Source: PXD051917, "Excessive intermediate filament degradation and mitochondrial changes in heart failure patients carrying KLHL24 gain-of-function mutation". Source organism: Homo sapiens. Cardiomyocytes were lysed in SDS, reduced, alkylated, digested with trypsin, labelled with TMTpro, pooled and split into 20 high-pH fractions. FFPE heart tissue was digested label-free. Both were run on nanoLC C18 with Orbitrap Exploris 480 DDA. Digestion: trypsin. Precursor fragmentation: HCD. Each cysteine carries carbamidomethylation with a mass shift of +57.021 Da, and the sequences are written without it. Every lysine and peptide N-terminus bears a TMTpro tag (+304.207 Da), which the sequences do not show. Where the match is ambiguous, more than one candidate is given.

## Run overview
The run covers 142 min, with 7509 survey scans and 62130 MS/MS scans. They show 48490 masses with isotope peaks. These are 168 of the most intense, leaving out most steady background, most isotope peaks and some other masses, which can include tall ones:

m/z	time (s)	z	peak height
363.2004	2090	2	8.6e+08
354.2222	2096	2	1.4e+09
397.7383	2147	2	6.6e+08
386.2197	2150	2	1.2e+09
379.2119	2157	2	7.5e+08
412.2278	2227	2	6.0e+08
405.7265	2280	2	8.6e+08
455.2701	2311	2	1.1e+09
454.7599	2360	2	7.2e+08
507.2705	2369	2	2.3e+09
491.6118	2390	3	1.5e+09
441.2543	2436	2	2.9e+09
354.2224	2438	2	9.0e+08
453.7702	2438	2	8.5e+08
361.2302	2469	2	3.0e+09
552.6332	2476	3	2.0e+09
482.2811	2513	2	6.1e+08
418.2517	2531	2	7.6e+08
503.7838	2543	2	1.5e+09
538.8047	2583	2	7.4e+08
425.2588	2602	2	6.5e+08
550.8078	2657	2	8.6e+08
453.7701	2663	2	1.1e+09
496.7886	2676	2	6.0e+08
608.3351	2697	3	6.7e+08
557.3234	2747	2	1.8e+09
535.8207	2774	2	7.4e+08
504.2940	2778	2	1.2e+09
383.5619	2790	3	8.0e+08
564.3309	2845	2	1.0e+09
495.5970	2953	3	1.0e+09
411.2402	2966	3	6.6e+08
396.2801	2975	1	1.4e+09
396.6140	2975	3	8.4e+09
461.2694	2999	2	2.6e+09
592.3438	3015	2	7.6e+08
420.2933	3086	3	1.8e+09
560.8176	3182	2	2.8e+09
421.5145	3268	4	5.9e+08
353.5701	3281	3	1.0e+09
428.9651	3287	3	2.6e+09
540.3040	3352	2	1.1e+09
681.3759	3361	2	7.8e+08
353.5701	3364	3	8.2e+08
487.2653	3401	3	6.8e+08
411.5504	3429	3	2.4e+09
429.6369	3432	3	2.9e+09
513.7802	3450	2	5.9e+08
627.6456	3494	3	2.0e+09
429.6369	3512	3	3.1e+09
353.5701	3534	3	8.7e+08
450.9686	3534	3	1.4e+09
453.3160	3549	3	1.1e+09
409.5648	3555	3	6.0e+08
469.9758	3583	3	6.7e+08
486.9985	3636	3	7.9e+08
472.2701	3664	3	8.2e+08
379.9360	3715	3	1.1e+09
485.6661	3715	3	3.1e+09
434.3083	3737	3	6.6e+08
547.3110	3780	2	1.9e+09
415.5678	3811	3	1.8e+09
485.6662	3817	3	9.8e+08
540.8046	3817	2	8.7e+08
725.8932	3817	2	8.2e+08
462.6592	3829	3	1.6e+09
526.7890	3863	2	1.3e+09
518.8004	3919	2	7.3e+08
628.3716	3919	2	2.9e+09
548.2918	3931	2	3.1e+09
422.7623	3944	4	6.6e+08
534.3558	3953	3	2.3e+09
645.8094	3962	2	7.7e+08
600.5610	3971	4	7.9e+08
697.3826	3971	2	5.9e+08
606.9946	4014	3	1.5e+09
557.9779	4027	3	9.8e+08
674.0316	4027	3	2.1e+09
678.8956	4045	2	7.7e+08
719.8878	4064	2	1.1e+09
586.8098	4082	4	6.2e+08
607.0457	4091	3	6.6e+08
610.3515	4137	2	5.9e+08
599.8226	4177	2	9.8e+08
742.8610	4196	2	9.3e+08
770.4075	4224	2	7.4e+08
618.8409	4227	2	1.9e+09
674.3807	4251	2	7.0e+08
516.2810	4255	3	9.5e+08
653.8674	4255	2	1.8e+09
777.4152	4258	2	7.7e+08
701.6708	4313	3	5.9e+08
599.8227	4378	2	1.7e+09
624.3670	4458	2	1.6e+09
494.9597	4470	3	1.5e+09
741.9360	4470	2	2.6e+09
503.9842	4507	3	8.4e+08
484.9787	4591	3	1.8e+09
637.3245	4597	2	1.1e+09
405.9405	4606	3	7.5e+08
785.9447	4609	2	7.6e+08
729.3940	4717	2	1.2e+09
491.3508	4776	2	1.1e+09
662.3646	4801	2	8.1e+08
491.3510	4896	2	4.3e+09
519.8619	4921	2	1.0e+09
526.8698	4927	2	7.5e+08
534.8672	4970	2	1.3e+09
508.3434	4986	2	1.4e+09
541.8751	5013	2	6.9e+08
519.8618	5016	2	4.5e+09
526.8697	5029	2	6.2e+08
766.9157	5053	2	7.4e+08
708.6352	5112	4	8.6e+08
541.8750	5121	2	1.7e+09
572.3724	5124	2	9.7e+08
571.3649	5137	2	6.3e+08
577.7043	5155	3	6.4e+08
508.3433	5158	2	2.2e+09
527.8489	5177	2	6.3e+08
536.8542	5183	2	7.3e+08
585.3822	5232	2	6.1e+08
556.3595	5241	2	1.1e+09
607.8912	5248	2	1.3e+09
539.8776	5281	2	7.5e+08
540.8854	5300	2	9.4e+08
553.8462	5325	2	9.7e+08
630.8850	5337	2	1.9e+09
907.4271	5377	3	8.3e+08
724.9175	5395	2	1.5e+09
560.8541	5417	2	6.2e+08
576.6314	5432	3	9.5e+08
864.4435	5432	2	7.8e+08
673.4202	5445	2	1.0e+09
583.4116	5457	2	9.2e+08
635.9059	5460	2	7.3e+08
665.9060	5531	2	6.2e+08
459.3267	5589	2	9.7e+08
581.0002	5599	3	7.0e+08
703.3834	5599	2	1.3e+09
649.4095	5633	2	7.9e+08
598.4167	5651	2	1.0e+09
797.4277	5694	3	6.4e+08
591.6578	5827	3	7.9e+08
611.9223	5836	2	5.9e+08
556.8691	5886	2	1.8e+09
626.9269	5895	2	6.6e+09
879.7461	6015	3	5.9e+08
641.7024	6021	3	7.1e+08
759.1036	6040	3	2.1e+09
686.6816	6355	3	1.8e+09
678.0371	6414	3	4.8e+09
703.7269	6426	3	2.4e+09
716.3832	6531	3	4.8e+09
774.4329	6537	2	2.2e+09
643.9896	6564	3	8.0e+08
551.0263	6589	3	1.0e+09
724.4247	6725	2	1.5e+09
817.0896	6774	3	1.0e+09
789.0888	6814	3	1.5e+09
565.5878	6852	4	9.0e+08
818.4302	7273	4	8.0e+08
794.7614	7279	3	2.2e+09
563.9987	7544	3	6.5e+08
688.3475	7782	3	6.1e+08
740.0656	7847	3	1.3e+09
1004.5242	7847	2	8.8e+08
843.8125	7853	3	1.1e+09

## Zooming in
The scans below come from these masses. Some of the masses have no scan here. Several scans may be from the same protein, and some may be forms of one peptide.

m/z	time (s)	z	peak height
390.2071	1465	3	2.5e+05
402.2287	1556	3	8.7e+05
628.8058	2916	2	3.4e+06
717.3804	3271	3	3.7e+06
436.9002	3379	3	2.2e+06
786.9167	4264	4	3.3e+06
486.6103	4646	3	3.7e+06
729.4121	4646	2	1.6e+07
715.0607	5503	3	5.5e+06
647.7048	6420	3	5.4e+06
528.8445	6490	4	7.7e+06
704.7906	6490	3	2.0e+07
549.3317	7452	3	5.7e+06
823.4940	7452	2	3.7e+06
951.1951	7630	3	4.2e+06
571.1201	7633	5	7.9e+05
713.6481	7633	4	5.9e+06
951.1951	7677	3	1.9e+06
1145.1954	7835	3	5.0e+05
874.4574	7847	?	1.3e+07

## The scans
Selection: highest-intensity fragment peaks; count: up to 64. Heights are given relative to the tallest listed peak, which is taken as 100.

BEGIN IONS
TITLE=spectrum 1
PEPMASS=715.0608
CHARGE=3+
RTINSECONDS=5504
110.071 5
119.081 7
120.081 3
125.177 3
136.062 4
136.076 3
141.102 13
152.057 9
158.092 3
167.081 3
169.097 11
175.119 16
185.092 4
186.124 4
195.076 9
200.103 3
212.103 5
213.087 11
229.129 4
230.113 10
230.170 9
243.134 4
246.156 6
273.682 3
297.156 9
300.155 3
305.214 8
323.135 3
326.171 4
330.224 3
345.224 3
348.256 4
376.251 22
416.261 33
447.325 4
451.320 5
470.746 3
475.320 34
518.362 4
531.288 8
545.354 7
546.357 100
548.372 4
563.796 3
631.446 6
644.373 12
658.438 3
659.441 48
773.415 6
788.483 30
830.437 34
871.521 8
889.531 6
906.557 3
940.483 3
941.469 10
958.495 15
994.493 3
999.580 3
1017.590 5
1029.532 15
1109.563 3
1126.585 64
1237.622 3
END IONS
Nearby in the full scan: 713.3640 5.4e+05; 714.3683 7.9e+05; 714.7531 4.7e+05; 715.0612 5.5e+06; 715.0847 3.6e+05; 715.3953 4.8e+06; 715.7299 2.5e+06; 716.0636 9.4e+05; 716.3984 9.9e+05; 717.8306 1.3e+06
Proposed peptide: AVAIETQPAQGELDAVAR (0.99)
From: Microtubule-associated protein 6 (MAP6, Q96JE9)
Explained peaks: internal PA-CO at 141.102, y1-NH3 at 158.092, internal PA at 169.097, y1 at 175.119, internal AQ at 200.103, internal TQ-H2O at 212.103, y2-NH3 at 229.129, internal TQ at 230.113, internal IE at 243.134, y2 at 246.156, internal QPA at 297.156, internal GEL at 300.155, intact tag at 305.214, y3 at 345.224, a1 at 348.256, b1 at 376.251, y4 at 416.261, a2 at 447.325, y9-H2O^2 at 470.746, b2 at 475.320, a3 at 518.362, y5 at 531.288, b3 at 546.357, y11^2 at 563.796, a4 at 631.446, y6 at 644.373, b4 at 659.441, y7 at 773.415, b5 at 788.483, y8 at 830.437, b6-H2O at 871.521, b6 at 889.531, y9-H2O at 940.483, y9-NH3 at 941.469, y9 at 958.495, b7-H2O at 999.580, b7 at 1017.590, y10 at 1029.532, y11-NH3 at 1109.563, y11 at 1126.585, y12-NH3 at 1237.622

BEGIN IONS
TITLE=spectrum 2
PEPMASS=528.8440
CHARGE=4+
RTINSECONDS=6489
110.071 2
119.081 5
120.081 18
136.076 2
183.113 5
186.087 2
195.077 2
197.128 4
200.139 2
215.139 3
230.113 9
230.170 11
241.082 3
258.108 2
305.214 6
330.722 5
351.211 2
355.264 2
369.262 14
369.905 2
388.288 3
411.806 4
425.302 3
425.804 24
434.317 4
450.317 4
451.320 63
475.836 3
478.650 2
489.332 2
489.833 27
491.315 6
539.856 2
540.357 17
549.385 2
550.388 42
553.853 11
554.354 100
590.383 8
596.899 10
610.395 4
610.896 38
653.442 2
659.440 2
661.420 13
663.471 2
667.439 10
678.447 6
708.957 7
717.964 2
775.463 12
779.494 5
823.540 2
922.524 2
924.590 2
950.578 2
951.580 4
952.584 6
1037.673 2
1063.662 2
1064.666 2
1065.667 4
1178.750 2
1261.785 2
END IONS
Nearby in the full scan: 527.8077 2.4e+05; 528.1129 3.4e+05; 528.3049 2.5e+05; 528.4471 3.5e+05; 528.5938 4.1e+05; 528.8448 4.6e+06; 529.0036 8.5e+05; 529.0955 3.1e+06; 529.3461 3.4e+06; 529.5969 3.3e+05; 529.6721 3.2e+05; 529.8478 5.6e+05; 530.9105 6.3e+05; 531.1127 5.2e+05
Proposed peptide: KIQEILTQVK (0.99)
From: Insulin-like growth factor 2 mRNA-binding protein 3 (IGF2BP3, O00425)
Explained peaks: internal LT-H2O at 197.128, internal LT at 215.139, internal TQ at 230.113, internal QE at 258.108, intact tag at 305.214, b1^2 at 369.262, b2^2 at 425.804, y1 at 451.320, b3^2 at 489.833, y2 at 550.388, b4^2 at 554.354, b5^2 at 610.896, y3-NH3 at 661.420, b6^2 at 667.439, y3 at 678.447, b7-H2O^2 at 708.957, b7^2 at 717.964, y4 at 779.494

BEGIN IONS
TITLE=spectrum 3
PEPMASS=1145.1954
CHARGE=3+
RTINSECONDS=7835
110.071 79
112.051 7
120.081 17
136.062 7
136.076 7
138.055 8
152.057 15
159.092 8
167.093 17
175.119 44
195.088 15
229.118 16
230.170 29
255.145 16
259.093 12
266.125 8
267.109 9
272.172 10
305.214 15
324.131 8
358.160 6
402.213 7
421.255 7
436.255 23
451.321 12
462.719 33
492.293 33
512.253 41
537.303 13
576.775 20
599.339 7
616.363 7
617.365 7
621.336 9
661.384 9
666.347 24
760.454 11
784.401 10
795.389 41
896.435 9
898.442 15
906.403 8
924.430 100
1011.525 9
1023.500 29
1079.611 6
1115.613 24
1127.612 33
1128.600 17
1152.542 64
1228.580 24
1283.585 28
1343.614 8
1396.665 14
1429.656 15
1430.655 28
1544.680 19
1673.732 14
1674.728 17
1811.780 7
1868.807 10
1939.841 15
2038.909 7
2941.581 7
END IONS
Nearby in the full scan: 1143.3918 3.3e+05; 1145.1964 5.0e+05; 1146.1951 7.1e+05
Proposed peptide: MTEEEVEMLVAGHEDSNGCINYEAFVR (0.99)
From: Myosin light polypeptide 6 (MYL6, P60660)
Explained peaks: imm. H at 110.071, imm. F at 120.081, imm. Y at 136.076, internal GH-CO at 167.093, y1 at 175.119, internal GH at 195.088, internal EV at 229.118, internal EE at 259.093, internal AGH at 266.125, internal HE at 267.109, intact tag at 305.214, internal GHE at 324.131, internal EEV at 358.160, y3 at 421.255, b1 at 436.255, y4 at 492.293, b2 at 537.303, y5 at 621.336, b3 at 666.347, y6 at 784.401, b4 at 795.389, a5 at 896.435, y7 at 898.442, b5 at 924.430, y8 at 1011.525, b6 at 1023.500, b7 at 1152.542, y10 at 1228.580, b8 at 1283.585, b9 at 1396.665, y12 at 1429.656, y13 at 1544.680, y14 at 1673.732, y14 M+1 at 1674.728

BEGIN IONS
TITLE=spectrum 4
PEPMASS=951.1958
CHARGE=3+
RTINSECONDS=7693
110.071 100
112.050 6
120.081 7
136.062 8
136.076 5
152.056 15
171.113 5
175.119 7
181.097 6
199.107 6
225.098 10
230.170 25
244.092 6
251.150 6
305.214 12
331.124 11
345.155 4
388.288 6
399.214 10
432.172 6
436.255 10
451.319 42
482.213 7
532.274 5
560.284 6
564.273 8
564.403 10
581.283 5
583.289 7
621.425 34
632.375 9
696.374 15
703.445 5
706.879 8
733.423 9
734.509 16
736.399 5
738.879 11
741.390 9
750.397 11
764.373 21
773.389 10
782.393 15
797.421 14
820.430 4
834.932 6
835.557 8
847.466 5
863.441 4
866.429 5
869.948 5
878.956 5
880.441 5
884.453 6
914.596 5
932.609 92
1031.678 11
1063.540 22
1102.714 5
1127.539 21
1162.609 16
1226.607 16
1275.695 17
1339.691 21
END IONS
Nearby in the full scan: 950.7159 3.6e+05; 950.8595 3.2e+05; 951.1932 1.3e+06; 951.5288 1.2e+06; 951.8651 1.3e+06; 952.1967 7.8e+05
Proposed peptide: MM(+15.99)ITSQDVLHSWAVPTLGLK (0.90); or M(+15.99)MITSQDVLHSWAVPTLGLK (0.10)
From: Cytochrome c oxidase subunit 2 (MT-CO2, P00403)
Explained peaks (first sequence): imm. H at 110.071, internal AV at 171.113, internal PT-H2O at 181.097, internal PT at 199.107, internal HS at 225.098, internal QD at 244.092, internal LH at 251.150, intact tag at 305.214, internal SQD at 331.124, internal SWA at 345.155, internal TSQD at 432.172, b1 at 436.255, y1 at 451.319, internal HSWA at 482.213, y2 at 564.403, b2 at 583.289, y3 at 621.425, b3-CH4SO at 632.375, b3 at 696.374, b4-CH4SO at 733.423, y4 at 734.509, b10^2 at 738.879, b11-H2O^2 at 773.389, b11^2 at 782.393, b4 at 797.421, y5 at 835.557, b5 at 884.453, y6-H2O at 914.596, y6 at 932.609, y7 at 1031.678, b7-CH4SO at 1063.540, y8 at 1102.714, b7 at 1127.539, b8-CH4SO at 1162.609, b8 at 1226.607, b9-CH4SO at 1275.695, b9 at 1339.691

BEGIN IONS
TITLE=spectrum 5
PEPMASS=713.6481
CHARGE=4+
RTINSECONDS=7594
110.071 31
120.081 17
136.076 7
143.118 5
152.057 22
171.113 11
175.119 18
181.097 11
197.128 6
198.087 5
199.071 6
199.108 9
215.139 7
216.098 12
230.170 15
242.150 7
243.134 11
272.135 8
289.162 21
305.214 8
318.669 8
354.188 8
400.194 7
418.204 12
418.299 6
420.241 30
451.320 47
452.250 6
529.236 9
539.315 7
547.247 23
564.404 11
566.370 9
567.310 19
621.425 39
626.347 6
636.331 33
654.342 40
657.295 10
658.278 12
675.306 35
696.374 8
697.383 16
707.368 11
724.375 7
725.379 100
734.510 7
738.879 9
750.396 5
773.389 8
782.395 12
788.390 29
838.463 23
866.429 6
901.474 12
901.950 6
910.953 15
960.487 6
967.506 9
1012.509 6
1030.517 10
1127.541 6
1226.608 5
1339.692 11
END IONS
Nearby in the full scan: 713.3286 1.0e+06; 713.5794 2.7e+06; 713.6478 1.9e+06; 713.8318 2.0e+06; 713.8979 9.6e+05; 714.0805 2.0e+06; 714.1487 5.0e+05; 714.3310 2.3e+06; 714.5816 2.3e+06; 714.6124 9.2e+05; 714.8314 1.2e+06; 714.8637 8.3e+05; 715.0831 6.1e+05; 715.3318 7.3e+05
Same neutral mass as scan 4, at another charge, but 2 min earlier. A modification may sit on another residue here, which would move the fragments between the two sites. The peaks in common include that scan's b8, b9, b10^2, b11^2, y1, y2, y3 and y4.
Proposed peptide: M(+15.99)MITSQDVLHSWAVPTLGLK (0.95)
From: Cytochrome c oxidase subunit 2 (MT-CO2, P00403)
Explained peaks: imm. H at 110.071, intact tag at 305.214, y1 at 451.320, b1 at 452.250, y2 at 564.404, y3 at 621.425, b3 at 696.374, y4 at 734.510, b10^2 at 738.879, b11-H2O^2 at 773.389, b11^2 at 782.395, b13-H2O^2 at 901.950, b13^2 at 910.953, b14^2 at 960.487, b6 at 1012.509, b7 at 1127.541, b8 at 1226.608, b9 at 1339.692

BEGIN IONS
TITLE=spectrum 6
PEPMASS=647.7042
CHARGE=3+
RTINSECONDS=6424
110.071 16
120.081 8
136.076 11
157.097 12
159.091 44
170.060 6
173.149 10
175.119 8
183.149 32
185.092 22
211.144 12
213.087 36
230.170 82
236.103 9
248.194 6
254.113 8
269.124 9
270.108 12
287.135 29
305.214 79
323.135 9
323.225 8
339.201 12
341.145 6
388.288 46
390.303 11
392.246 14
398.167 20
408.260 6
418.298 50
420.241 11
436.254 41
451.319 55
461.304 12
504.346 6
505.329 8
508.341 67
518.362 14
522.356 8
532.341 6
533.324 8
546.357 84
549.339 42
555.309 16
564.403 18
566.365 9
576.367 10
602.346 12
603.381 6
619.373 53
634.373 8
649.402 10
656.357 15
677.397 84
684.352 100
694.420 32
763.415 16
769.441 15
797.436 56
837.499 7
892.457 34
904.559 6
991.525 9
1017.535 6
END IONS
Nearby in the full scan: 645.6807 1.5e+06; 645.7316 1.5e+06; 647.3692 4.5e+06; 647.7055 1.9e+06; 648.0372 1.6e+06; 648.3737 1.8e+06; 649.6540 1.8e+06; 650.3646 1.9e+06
Proposed peptide: DLTEEVIGSELK (0.90)
From: Sialidase-3 (NEU3, Q9UQ49)
Explained peaks: intact tag at 305.214, a1 at 392.246, b1 at 420.241, y1 at 451.319, a2 at 505.329, b2 at 533.324, y2 at 564.403, b3 at 634.373, b4 at 763.415, y5 at 837.499, b5 at 892.457, b6 at 991.525

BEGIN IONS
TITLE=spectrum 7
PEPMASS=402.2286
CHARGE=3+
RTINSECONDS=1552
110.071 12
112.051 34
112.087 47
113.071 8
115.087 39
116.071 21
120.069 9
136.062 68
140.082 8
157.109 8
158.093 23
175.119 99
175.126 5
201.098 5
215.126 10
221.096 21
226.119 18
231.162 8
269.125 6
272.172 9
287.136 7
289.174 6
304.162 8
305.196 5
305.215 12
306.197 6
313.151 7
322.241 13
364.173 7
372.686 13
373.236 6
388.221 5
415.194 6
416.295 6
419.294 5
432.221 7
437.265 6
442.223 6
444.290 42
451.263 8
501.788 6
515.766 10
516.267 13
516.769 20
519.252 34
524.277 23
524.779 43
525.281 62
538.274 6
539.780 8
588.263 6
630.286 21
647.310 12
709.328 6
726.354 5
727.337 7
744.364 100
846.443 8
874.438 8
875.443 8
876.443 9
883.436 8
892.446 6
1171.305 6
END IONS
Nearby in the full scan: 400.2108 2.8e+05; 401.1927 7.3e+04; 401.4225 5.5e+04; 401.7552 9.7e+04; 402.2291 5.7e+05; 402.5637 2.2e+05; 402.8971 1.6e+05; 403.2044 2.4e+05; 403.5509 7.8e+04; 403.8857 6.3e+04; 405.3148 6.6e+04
Proposed peptide: RPQSQER (0.99)
From: Microtubule-associated protein 6 (MAP6, Q96JE9)
Explained peaks: imm. R-NH3 at 112.087, y1-H2O at 157.109, y1-NH3 at 158.093, y1 at 175.119, b1^2 at 231.162, y2-NH3 at 287.136, y2 at 304.162, intact tag at 305.215, internal PQS at 313.151, y6-NH3^2 at 364.173, y6^2 at 372.686, y3-NH3 at 415.194, y3 at 432.221, b5^2 at 451.263, y4 at 519.252, y5-NH3 at 630.286, y5 at 647.310, y6-H2O at 726.354, y6-NH3 at 727.337, y6 at 744.364

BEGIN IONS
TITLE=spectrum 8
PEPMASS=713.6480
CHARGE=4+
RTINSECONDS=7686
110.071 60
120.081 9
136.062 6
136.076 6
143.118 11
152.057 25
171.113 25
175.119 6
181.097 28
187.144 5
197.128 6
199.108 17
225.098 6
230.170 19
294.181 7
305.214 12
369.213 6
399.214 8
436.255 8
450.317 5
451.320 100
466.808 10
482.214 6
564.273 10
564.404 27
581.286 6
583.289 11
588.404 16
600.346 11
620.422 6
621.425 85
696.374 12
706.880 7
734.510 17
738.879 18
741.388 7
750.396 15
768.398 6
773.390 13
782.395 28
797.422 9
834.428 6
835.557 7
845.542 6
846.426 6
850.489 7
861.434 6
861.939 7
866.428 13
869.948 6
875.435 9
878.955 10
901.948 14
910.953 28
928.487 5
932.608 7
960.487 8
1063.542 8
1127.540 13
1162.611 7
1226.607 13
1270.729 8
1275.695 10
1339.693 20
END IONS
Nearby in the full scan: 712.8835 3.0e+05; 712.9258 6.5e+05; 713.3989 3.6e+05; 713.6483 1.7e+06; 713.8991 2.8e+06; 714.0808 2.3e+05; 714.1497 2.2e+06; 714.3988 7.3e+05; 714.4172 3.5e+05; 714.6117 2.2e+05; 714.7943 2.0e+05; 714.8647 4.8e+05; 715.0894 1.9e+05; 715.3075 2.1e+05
Same precursor as scan 5, but 2 min later. A modification may sit on another residue here, which would move the fragments between the two sites. Shared peaks include scan 5's b10^2, b11^2, b13^2, b14^2, y1, y2, y3 and y4.
Proposed peptide: MM(+15.99)ITSQDVLHSWAVPTLGLK (0.85); or M(+15.99)MITSQDVLHSWAVPTLGLK (0.10)
From: Cytochrome c oxidase subunit 2 (MT-CO2, P00403)
Explained peaks (first sequence): imm. H at 110.071, internal AV-CO at 143.118, internal AV at 171.113, internal PT-H2O at 181.097, internal VP at 197.128, internal PT at 199.108, internal HS at 225.098, intact tag at 305.214, internal AVPT at 369.213, b1 at 436.255, y1 at 451.320, y6^2 at 466.808, internal HSWA at 482.214, y2 at 564.404, b2 at 583.289, y3 at 621.425, b3 at 696.374, y4 at 734.510, b10^2 at 738.879, b11-H2O^2 at 773.390, b11^2 at 782.395, b4 at 797.422, y5 at 835.557, b12^2 at 875.435, b13-H2O^2 at 901.948, b13^2 at 910.953, y6 at 932.608, b14^2 at 960.487, b7-CH4SO at 1063.542, b7 at 1127.540, b8-CH4SO at 1162.611, b8 at 1226.607, b9-CH4SO at 1275.695, b9 at 1339.693

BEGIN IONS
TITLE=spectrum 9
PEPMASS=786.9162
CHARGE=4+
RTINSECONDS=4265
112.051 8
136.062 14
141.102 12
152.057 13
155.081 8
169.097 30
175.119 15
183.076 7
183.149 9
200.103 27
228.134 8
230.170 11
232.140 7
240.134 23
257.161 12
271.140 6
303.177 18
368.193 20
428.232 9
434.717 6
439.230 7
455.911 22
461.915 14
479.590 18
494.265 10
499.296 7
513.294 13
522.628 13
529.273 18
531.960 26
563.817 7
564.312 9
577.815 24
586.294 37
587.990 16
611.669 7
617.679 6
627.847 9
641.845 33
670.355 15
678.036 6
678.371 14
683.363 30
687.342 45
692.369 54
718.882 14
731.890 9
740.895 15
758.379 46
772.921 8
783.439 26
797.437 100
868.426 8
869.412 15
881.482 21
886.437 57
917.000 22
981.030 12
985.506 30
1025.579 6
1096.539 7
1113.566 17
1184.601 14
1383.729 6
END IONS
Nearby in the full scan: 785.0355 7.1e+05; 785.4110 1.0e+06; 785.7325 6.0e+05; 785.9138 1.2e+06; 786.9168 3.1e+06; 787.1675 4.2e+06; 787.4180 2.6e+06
Proposed peptide: RAEGLGHEQTPLPAAQAQVQATGPEAGR (0.99)
From: Microtubule-associated protein 6 (MAP6, Q96JE9)
Explained peaks: internal PA-CO at 141.102, internal GP at 155.081, internal PA at 169.097, y1 at 175.119, internal AQ at 200.103, internal QV at 228.134, y2 at 232.140, internal PAA at 240.134, internal AAQ at 271.140, y3 at 303.177, internal PAAQ at 368.193, b9^3 at 428.232, y9-H2O^2 at 434.717, internal PAAQA at 439.230, b10^3 at 461.915, b11^3 at 494.265, b7^2 at 513.294, y5 at 529.273, b12^3 at 531.960, b13^3 at 564.312, b8^2 at 577.815, y6 at 586.294, b14^3 at 587.990, b15^3 at 611.669, b9^2 at 641.845, b17^3 at 678.036, b17^3 M+1 at 678.371, b10-H2O^2 at 683.363, y7 at 687.342, b10^2 at 692.369, b11-H2O^2 at 731.890, b11^2 at 740.895, y8 at 758.379, b12^2 at 797.437, y9-H2O at 868.426, y9-NH3 at 869.412, b14^2 at 881.482, y9 at 886.437, b15^2 at 917.000, b16^2 at 981.030, y10 at 985.506, b7 at 1025.579, y11-NH3 at 1096.539, y11 at 1113.566, y12 at 1184.601, b10 at 1383.729

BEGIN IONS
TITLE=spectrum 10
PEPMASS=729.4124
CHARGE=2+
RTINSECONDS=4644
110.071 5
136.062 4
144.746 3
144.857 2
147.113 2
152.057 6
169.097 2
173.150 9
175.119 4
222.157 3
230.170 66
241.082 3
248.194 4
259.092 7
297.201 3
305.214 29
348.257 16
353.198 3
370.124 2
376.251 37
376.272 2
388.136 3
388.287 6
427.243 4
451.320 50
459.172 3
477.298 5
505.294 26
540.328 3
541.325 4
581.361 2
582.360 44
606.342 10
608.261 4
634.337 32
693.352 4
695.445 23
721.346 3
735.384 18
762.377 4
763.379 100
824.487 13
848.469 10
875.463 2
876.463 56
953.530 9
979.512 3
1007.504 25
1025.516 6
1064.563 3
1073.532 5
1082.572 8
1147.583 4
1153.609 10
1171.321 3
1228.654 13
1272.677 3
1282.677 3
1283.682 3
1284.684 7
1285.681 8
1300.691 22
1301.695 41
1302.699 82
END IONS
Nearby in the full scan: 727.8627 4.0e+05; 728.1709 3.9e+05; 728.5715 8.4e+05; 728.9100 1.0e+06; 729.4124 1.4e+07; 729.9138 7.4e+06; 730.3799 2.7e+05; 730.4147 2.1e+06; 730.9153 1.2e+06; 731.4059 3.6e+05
Proposed peptide: AEEEIMK (0.99)
From: Insulin-like growth factor 2 mRNA-binding protein 3 (IGF2BP3, O00425)
Explained peaks: internal EE-H2O at 241.082, internal EE at 259.092, intact tag at 305.214, a1 at 348.257, internal EEE-H2O at 370.124, b1 at 376.251, internal EEE at 388.136, y1 at 451.320, a2 at 477.298, b2 at 505.294, y2 at 582.360, a3 at 606.342, b3 at 634.337, y3 at 695.445, a4 at 735.384, b4 at 763.379, y4 at 824.487, a5 at 848.469, b5 at 876.463, y5 at 953.530, a6 at 979.512, b6 at 1007.504, y6-H2O at 1064.563, y6 at 1082.572

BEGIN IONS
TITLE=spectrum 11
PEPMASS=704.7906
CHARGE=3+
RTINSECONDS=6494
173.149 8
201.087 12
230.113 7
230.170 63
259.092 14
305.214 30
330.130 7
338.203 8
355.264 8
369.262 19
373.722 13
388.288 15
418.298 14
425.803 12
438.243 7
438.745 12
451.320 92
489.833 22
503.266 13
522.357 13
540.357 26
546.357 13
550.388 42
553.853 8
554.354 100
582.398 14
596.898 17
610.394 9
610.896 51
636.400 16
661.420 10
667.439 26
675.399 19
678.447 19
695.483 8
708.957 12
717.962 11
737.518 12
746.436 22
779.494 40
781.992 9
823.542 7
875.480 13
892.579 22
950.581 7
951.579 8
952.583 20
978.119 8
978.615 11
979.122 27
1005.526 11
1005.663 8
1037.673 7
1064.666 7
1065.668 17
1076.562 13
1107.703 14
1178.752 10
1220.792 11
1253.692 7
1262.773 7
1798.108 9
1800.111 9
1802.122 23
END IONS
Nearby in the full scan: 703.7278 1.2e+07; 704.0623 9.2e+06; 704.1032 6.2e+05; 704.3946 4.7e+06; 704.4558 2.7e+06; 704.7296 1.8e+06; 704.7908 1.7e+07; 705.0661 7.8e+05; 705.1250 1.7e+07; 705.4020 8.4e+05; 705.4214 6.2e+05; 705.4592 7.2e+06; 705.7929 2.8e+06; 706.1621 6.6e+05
Same neutral mass as scan 2, in a different charge state and at about the same time. Recurring here: scan 2's b4^2, b5^2, b6^2, b7^2, y1, y2, y3 and y4.
Proposed peptide: KIQEILTQVK (0.99)
From: Insulin-like growth factor 2 mRNA-binding protein 3 (IGF2BP3, O00425)
Explained peaks: internal TQ at 230.113, intact tag at 305.214, b1^2 at 369.262, b2^2 at 425.803, y1 at 451.320, b3^2 at 489.833, y2 at 550.388, b4^2 at 554.354, b5^2 at 610.896, y3-NH3 at 661.420, b6^2 at 667.439, y3 at 678.447, b7-H2O^2 at 708.957, b7^2 at 717.962, b1 at 737.518, y4 at 779.494, b8^2 at 781.992, y5 at 892.579, y6 at 1005.663, b4 at 1107.703, b5 at 1220.792, y8 at 1262.773
Another precursor seems to contribute: LQEAEEAVEAVNAK (3+), giving y2 at 522.357, b2 at 546.357, y3 at 636.400, b3 at 675.399, b4 at 746.436, b5 at 875.480

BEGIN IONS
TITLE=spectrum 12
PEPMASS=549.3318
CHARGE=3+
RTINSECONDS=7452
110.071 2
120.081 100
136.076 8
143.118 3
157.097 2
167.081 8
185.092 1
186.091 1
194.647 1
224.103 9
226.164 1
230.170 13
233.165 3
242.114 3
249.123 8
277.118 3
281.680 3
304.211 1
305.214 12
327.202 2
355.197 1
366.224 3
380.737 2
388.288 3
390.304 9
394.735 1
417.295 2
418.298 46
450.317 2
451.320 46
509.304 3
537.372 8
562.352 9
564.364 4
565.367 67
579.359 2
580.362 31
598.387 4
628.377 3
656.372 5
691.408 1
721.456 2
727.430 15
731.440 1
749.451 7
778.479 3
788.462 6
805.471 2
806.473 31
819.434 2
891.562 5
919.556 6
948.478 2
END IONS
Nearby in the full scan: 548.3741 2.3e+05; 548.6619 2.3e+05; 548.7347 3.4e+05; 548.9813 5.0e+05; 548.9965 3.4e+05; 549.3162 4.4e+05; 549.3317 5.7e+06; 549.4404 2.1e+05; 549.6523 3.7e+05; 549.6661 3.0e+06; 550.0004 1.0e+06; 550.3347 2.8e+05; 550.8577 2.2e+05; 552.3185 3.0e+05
Proposed peptide: LFPSGLFEK (0.99)
From: Small ribosomal subunit protein uS9m (MRPS9, P82933)
Explained peaks: imm. F at 120.081, internal PS-CO at 157.097, internal PS-H2O at 167.081, internal PS at 185.092, internal PSG-H2O at 224.103, y1^2 at 226.164, internal PSG at 242.114, internal FE-CO at 249.123, internal FE at 277.118, y2-H2O^2 at 281.680, intact tag at 305.214, internal PSGL at 355.197, a1 at 390.304, b1 at 418.298, y1 at 451.320, a2 at 537.372, y2-H2O at 562.352, b2 at 565.367, y2 at 580.362, a4 at 721.456, y3 at 727.430, b4-H2O at 731.440, b4 at 749.451, a5 at 778.479, b5-H2O at 788.462, b5 at 806.473, a6 at 891.562, b6 at 919.556

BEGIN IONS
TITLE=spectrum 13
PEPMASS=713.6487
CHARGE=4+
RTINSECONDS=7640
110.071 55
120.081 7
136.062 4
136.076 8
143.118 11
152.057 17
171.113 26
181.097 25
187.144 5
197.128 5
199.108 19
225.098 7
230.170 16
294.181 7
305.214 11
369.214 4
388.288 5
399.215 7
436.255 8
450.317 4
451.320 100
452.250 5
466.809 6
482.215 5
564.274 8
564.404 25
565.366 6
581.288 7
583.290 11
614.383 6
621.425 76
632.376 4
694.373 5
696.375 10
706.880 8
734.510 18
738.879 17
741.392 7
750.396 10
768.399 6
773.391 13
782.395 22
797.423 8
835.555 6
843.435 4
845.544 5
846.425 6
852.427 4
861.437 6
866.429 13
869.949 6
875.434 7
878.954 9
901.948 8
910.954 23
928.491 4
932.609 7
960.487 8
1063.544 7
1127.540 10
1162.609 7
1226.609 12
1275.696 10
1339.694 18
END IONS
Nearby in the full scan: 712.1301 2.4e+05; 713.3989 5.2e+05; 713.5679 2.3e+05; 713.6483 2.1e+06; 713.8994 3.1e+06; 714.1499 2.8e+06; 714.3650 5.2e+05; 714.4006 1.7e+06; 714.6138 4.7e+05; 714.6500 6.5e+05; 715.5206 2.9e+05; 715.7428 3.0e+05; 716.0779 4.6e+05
The same neutral mass as scan 4, at another charge. A modification may sit on another residue here, which would move the fragments between the two sites. Recurring here: that scan's b10^2, b11^2, y1, y2, y3, y4, y5 and y6.
Proposed peptide: M(+15.99)MITSQDVLHSWAVPTLGLK (0.55); or MM(+15.99)ITSQDVLHSWAVPTLGLK (0.40)
From: Cytochrome c oxidase subunit 2 (MT-CO2, P00403)
Explained peaks (first sequence): imm. H at 110.071, internal AV-CO at 143.118, internal AV at 171.113, internal PT-H2O at 181.097, internal VP at 197.128, internal PT at 199.108, internal HS at 225.098, intact tag at 305.214, internal AVPT at 369.214, y1 at 451.320, b1 at 452.250, y6^2 at 466.809, internal HSWA at 482.215, y2 at 564.404, b2 at 583.290, y3 at 621.425, b3-CH4SO at 632.376, b3 at 696.375, y4 at 734.510, b10^2 at 738.879, b11-H2O^2 at 773.391, b11^2 at 782.395, b4 at 797.423, y5 at 835.555, b12^2 at 875.434, b13-H2O^2 at 901.948, b13^2 at 910.954, y6 at 932.609, b14^2 at 960.487, b7-CH4SO at 1063.544, b7 at 1127.540, b8-CH4SO at 1162.609, b8 at 1226.609, b9-CH4SO at 1275.696, b9 at 1339.694

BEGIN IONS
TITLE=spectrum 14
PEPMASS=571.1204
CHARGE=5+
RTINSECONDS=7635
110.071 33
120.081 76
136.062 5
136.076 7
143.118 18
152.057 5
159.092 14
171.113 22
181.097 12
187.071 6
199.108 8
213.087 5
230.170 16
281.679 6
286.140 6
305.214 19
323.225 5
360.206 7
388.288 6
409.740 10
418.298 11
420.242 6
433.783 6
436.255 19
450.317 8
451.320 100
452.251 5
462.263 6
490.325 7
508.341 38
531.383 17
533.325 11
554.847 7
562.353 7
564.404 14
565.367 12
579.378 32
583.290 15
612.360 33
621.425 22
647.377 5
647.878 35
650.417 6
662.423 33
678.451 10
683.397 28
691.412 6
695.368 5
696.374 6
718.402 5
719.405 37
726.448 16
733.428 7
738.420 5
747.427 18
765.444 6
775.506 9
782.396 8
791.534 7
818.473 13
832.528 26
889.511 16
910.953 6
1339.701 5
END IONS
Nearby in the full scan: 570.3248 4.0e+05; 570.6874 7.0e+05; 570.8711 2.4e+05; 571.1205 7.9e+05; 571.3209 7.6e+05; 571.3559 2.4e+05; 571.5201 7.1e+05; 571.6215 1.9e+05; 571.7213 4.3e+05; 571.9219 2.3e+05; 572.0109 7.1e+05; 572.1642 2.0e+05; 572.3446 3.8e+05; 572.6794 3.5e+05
Same neutral mass as scan 4, at another charge. Shared peaks include scan 4's b1, b2, b3, b9, b11^2, y1, y2 and y3.
Proposed peptide: MM(+15.99)ITSQDVLHSWAVPTLGLK (0.65); or M(+15.99)MITSQDVLHSWAVPTLGLK (0.25)
From: Cytochrome c oxidase subunit 2 (MT-CO2, P00403)
Explained peaks (first sequence): imm. H at 110.071, imm. W at 159.092, intact tag at 305.214, b1 at 436.255, y1 at 451.320, y2 at 564.404, b2 at 583.290, y3 at 621.425, b3 at 696.374, y17^3 at 719.405, b4-CH4SO at 733.428, b11^2 at 782.396, b13^2 at 910.953, b9 at 1339.701
Another precursor seems to contribute: ILMLGLDAAGK (3+), giving y2 at 508.341, b2 at 531.383, y3 at 579.378, y4 at 650.417, b3 at 662.423, y5 at 765.444, b4 at 775.506, b5 at 832.528

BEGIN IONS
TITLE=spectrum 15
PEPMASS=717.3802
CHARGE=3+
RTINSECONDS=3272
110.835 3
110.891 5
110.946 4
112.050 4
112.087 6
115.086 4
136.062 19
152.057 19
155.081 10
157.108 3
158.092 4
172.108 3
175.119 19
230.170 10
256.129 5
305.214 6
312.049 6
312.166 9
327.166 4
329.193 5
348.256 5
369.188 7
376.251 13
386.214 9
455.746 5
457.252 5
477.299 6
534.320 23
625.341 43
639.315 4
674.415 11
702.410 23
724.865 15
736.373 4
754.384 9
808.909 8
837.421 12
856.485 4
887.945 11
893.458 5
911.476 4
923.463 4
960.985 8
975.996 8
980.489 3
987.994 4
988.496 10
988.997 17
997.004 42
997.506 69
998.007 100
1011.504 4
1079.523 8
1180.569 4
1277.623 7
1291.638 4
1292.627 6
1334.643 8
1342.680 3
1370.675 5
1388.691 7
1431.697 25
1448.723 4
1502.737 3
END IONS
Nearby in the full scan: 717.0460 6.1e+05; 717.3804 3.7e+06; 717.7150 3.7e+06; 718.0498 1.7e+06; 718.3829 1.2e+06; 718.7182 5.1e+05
Proposed peptide: ATGPAPGPTGEREPAAGPGR (0.99)
From: Microtubule-associated protein 6 (MAP6, Q96JE9)
Explained peaks: imm. R-NH3 at 112.087, internal GP at 155.081, y1-H2O at 157.108, y1-NH3 at 158.092, y1 at 175.119, internal TGP at 256.129, intact tag at 305.214, y3-NH3 at 312.166, internal TGPA at 327.166, y3 at 329.193, a1 at 348.256, y4-NH3 at 369.188, b1 at 376.251, y4 at 386.214, y9^2 at 455.746, y5 at 457.252, b2 at 477.299, b3 at 534.320, y7 at 625.341, y13-NH3^2 at 639.315, a5 at 674.415, b5 at 702.410, y15^2 at 724.865, y8-H2O at 736.373, y8 at 754.384, y17^2 at 808.909, y18^2 at 837.421, b7 at 856.485, y19^2 at 887.945, y9-NH3 at 893.458, b17^2 at 911.476, y11-NH3 at 1079.523, y12-NH3 at 1180.569, y13-NH3 at 1277.623, y14-NH3 at 1334.643, y15-NH3 at 1431.697, y15 at 1448.723, y16-NH3 at 1502.737

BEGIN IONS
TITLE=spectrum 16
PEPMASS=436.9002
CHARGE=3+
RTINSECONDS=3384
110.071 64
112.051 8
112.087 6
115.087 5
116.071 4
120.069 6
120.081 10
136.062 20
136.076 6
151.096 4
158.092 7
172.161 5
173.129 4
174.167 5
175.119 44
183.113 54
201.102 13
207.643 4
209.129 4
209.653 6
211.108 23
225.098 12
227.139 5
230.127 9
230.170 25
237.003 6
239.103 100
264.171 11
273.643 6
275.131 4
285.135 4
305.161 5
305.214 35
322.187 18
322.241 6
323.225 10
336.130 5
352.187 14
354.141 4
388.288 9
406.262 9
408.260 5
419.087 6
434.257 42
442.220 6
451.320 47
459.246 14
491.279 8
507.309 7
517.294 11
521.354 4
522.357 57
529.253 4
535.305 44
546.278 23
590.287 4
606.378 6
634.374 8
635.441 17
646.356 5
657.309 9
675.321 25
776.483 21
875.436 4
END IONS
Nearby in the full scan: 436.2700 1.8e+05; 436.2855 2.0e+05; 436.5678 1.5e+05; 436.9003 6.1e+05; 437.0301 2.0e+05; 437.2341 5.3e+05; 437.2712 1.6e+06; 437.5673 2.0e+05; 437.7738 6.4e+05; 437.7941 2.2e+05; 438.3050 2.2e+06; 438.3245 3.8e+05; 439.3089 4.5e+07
Proposed peptide: ETVESHFR (0.99)
From: Mechanosensitive cation channel TMEM63A (TMEM63A, O94886)
Explained peaks: imm. H at 110.071, imm. R-NH3 at 112.087, imm. F at 120.081, y1-NH3 at 158.092, y1 at 175.119, y3^2 at 230.127, y4^2 at 273.643, y2-NH3 at 305.161, intact tag at 305.214, y2 at 322.187, internal ESH-H2O at 336.130, internal ESH at 354.141, a1 at 406.262, b1 at 434.257, y3-NH3 at 442.220, y3 at 459.246, a2 at 507.309, b2-H2O at 517.294, y4-NH3 at 529.253, b2 at 535.305, y4 at 546.278, a3 at 606.378, b3 at 634.374, y5-H2O at 657.309, y5 at 675.321, y7 at 875.436

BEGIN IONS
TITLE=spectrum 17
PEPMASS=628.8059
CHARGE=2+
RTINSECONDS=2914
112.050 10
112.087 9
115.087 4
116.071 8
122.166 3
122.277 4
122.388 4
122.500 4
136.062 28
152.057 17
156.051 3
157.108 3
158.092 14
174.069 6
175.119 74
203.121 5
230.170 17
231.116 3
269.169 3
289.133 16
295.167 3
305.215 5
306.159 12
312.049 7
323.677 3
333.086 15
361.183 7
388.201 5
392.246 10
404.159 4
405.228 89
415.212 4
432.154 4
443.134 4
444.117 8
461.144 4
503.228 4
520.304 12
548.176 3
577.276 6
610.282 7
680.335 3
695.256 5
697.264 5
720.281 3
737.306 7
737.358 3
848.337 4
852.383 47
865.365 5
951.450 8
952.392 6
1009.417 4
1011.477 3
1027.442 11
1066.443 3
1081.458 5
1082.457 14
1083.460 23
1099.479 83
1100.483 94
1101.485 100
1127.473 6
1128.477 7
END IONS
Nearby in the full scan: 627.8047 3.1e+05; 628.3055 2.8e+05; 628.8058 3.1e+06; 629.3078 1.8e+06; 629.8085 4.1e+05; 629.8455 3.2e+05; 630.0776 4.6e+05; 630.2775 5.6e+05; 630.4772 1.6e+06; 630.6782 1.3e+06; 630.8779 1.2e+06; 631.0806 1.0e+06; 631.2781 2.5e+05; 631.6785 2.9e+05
Proposed peptide: SQCGDVMR (0.99)
From: Myosin light polypeptide 6 (MYL6, P60660) (or a close relative)
Explained peaks: imm. R-NH3 at 112.087, y1-H2O at 157.108, y1-NH3 at 158.092, y1 at 175.119, y2-NH3 at 289.133, intact tag at 305.215, y2 at 306.159, internal CGD at 333.086, y3-NH3 at 388.201, b1 at 392.246, y3 at 405.228, internal CGDV at 432.154, internal QCGD at 461.144, y4-NH3 at 503.228, b2 at 520.304, y5 at 577.276, b3 at 680.335, y6-NH3 at 720.281, y6 at 737.306, b4 at 737.358, y7-NH3 at 848.337, b5 at 852.383, y7 at 865.365, b6 at 951.450

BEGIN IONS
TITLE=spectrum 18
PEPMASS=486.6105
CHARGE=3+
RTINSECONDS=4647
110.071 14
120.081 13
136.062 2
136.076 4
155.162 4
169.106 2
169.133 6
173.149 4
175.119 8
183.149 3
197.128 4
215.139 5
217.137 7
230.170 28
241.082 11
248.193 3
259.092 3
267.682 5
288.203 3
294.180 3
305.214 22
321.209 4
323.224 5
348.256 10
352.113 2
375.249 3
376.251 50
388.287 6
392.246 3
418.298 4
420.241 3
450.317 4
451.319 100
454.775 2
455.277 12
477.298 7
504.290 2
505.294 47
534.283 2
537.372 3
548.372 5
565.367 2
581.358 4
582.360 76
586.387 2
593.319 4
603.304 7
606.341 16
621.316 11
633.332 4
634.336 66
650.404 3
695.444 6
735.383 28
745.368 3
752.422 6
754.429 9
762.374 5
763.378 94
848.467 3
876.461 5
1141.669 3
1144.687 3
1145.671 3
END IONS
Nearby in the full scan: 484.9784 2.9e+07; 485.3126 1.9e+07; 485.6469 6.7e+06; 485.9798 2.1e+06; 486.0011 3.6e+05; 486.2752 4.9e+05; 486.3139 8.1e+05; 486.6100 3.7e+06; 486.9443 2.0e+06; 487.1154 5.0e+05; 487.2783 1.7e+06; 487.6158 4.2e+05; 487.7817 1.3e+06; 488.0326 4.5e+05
Same neutral mass as scan 10, in a different charge state and at about the same time. Recurring here: scan 10's b1, b2, b3, b4, b5, y1, y2 and y3.
Proposed peptide: AEEEIMK (0.99)
From: Insulin-like growth factor 2 mRNA-binding protein 3 (IGF2BP3, O00425)
Explained peaks: internal EE-H2O at 241.082, internal EE at 259.092, intact tag at 305.214, a1 at 348.256, b1 at 376.251, y1 at 451.319, a2 at 477.298, b2 at 505.294, y2 at 582.360, a3 at 606.341, b3 at 634.336, y3 at 695.444, a4 at 735.383, b4-H2O at 745.368, b4 at 763.378, a5 at 848.467, b5 at 876.461

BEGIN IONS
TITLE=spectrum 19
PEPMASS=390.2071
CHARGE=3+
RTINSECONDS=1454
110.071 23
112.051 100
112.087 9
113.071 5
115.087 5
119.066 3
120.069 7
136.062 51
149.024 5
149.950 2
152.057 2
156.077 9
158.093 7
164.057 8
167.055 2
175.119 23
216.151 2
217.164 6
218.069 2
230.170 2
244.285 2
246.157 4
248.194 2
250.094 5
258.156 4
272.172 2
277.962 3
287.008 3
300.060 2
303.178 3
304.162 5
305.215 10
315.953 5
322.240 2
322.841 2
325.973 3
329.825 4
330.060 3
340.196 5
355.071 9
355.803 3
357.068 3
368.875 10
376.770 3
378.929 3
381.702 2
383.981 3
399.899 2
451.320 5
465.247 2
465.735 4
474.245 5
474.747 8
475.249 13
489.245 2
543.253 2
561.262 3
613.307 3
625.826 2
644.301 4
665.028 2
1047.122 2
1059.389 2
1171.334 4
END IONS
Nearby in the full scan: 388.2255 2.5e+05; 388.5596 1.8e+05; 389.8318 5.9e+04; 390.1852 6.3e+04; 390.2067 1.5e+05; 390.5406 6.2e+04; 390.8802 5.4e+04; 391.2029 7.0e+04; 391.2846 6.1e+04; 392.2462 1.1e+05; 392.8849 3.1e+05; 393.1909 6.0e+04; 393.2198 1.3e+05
Proposed peptide: unknown

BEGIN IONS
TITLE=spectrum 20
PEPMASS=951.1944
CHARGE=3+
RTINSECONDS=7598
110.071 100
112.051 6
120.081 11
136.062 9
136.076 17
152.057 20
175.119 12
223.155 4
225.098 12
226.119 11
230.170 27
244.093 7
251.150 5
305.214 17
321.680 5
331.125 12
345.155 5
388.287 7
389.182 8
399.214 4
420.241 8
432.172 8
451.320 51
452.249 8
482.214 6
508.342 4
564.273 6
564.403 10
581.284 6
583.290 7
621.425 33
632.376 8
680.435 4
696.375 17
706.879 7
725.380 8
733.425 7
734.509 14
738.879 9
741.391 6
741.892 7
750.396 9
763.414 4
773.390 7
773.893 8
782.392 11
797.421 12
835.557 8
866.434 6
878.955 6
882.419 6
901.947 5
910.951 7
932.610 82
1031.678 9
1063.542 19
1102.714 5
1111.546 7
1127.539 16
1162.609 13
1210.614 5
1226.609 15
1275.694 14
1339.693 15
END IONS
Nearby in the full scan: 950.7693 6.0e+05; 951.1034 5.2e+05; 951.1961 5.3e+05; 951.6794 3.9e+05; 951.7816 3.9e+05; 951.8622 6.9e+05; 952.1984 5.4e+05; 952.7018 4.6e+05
The same neutral mass as scan 8, in a different charge state. A modification may sit on another residue here, which would move the fragments between the two sites. The peaks in common include that scan's b11^2, b13^2, y1, y2, y3, y4, y5 and y6.
Proposed peptide: M(+15.99)MITSQDVLHSWAVPTLGLK (0.95)
From: Cytochrome c oxidase subunit 2 (MT-CO2, P00403)
Explained peaks: imm. H at 110.071, internal LH-CO at 223.155, internal HS at 225.098, internal QD at 244.093, internal LH at 251.150, intact tag at 305.214, internal SQD at 331.125, internal SWA at 345.155, internal TSQD at 432.172, y1 at 451.320, b1 at 452.249, internal HSWA at 482.214, y2 at 564.403, b2 at 583.290, y3 at 621.425, b3-CH4SO at 632.376, b3 at 696.375, b4-CH4SO at 733.425, y4 at 734.509, b10^2 at 738.879, b11-H2O^2 at 773.390, b11-H2O^2 M+1 at 773.893, b11^2 at 782.392, b4 at 797.421, y5 at 835.557, b13-H2O^2 at 901.947, b13^2 at 910.951, y6 at 932.610, y7 at 1031.678, b7-CH4SO at 1063.542, y8 at 1102.714, b7 at 1127.539, b8-CH4SO at 1162.609, b8 at 1226.609, b9-CH4SO at 1275.694, b9 at 1339.693

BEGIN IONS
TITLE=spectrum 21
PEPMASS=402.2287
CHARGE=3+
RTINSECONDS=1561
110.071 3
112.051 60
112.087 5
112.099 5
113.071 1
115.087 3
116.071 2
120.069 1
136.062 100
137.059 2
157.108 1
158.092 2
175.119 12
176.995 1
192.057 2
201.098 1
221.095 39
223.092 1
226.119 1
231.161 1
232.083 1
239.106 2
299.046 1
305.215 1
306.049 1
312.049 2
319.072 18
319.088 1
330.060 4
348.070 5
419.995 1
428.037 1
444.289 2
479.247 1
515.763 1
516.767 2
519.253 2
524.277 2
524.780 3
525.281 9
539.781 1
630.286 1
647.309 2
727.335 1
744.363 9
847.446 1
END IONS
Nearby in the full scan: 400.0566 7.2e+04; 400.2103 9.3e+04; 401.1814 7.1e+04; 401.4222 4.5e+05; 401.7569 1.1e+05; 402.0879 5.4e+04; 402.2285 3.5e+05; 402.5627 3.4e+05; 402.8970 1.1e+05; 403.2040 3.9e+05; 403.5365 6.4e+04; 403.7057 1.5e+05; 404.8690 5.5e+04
The same precursor as scan 7 and at about the same time. Recurring here: scan 7's b1^2, y1, y4, y5 and y6.
Proposed peptide: RPQSQER (0.90)
From: Microtubule-associated protein 6 (MAP6, Q96JE9)
Explained peaks: imm. R-NH3 at 112.087, y1-H2O at 157.108, y1-NH3 at 158.092, y1 at 175.119, b1^2 at 231.161, intact tag at 305.215, y4 at 519.253, y5-NH3 at 630.286, y5 at 647.309, y6-NH3 at 727.335, y6 at 744.363

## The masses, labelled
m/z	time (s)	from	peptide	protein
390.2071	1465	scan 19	not assigned	-
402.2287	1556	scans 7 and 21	RPQSQER	MAP6
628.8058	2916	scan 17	SQCGDVMR	MYL6 (or a close relative)
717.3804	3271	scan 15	ATGPAPGPTGEREPAAGPGR	MAP6
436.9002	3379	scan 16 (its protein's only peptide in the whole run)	ETVESHFR	TMEM63A (rests on one peptide)
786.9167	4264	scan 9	RAEGLGHEQTPLPAAQAQVQATGPEAGR	MAP6
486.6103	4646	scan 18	AEEEIMK	IGF2BP3
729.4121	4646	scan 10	AEEEIMK	IGF2BP3
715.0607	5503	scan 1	AVAIETQPAQGELDAVAR	MAP6
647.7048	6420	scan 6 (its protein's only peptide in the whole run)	DLTEEVIGSELK	NEU3 (rests on one peptide)
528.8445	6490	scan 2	KIQEILTQVK	IGF2BP3
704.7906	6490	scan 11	KIQEILTQVK	IGF2BP3
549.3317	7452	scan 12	LFPSGLFEK	MRPS9
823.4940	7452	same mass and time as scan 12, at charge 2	LFPSGLFEK	MRPS9
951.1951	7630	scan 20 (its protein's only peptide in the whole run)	M(+15.99)MITSQDVLHSWAVPTLGLK	MT-CO2 (rests on one peptide)
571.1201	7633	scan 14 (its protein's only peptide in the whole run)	MM(+15.99)ITSQDVLHSWAVPTLGLK (site uncertain)	MT-CO2 (rests on one peptide)
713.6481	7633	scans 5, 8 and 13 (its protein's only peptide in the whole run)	M(+15.99)MITSQDVLHSWAVPTLGLK	MT-CO2 (rests on one peptide)
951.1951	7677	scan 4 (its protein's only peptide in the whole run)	MM(+15.99)ITSQDVLHSWAVPTLGLK (site uncertain)	MT-CO2 (rests on one peptide)
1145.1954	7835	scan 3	MTEEEVEMLVAGHEDSNGCINYEAFVR	MYL6
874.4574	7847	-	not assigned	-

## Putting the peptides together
- Scans 1, 7, 9, 15 and 21: 4 peptides of Microtubule-associated protein 6 (MAP6, Q96JE9). These scans cover residues 64-101, 197-203 and 250-277 of its 813 residues.
- Scans 2, 10, 11 and 18: 2 peptides of Insulin-like growth factor 2 mRNA-binding protein 3 (IGF2BP3, O00425). These scans cover residues 339-345 and 552-561 of its 579 residues.
- Scans 3 and 17: 2 peptides of Myosin light polypeptide 6 (MYL6, P60660). These scans cover residues 30-37 and 120-146 of its 151 residues. 1 of the peptides could also come from a close relative.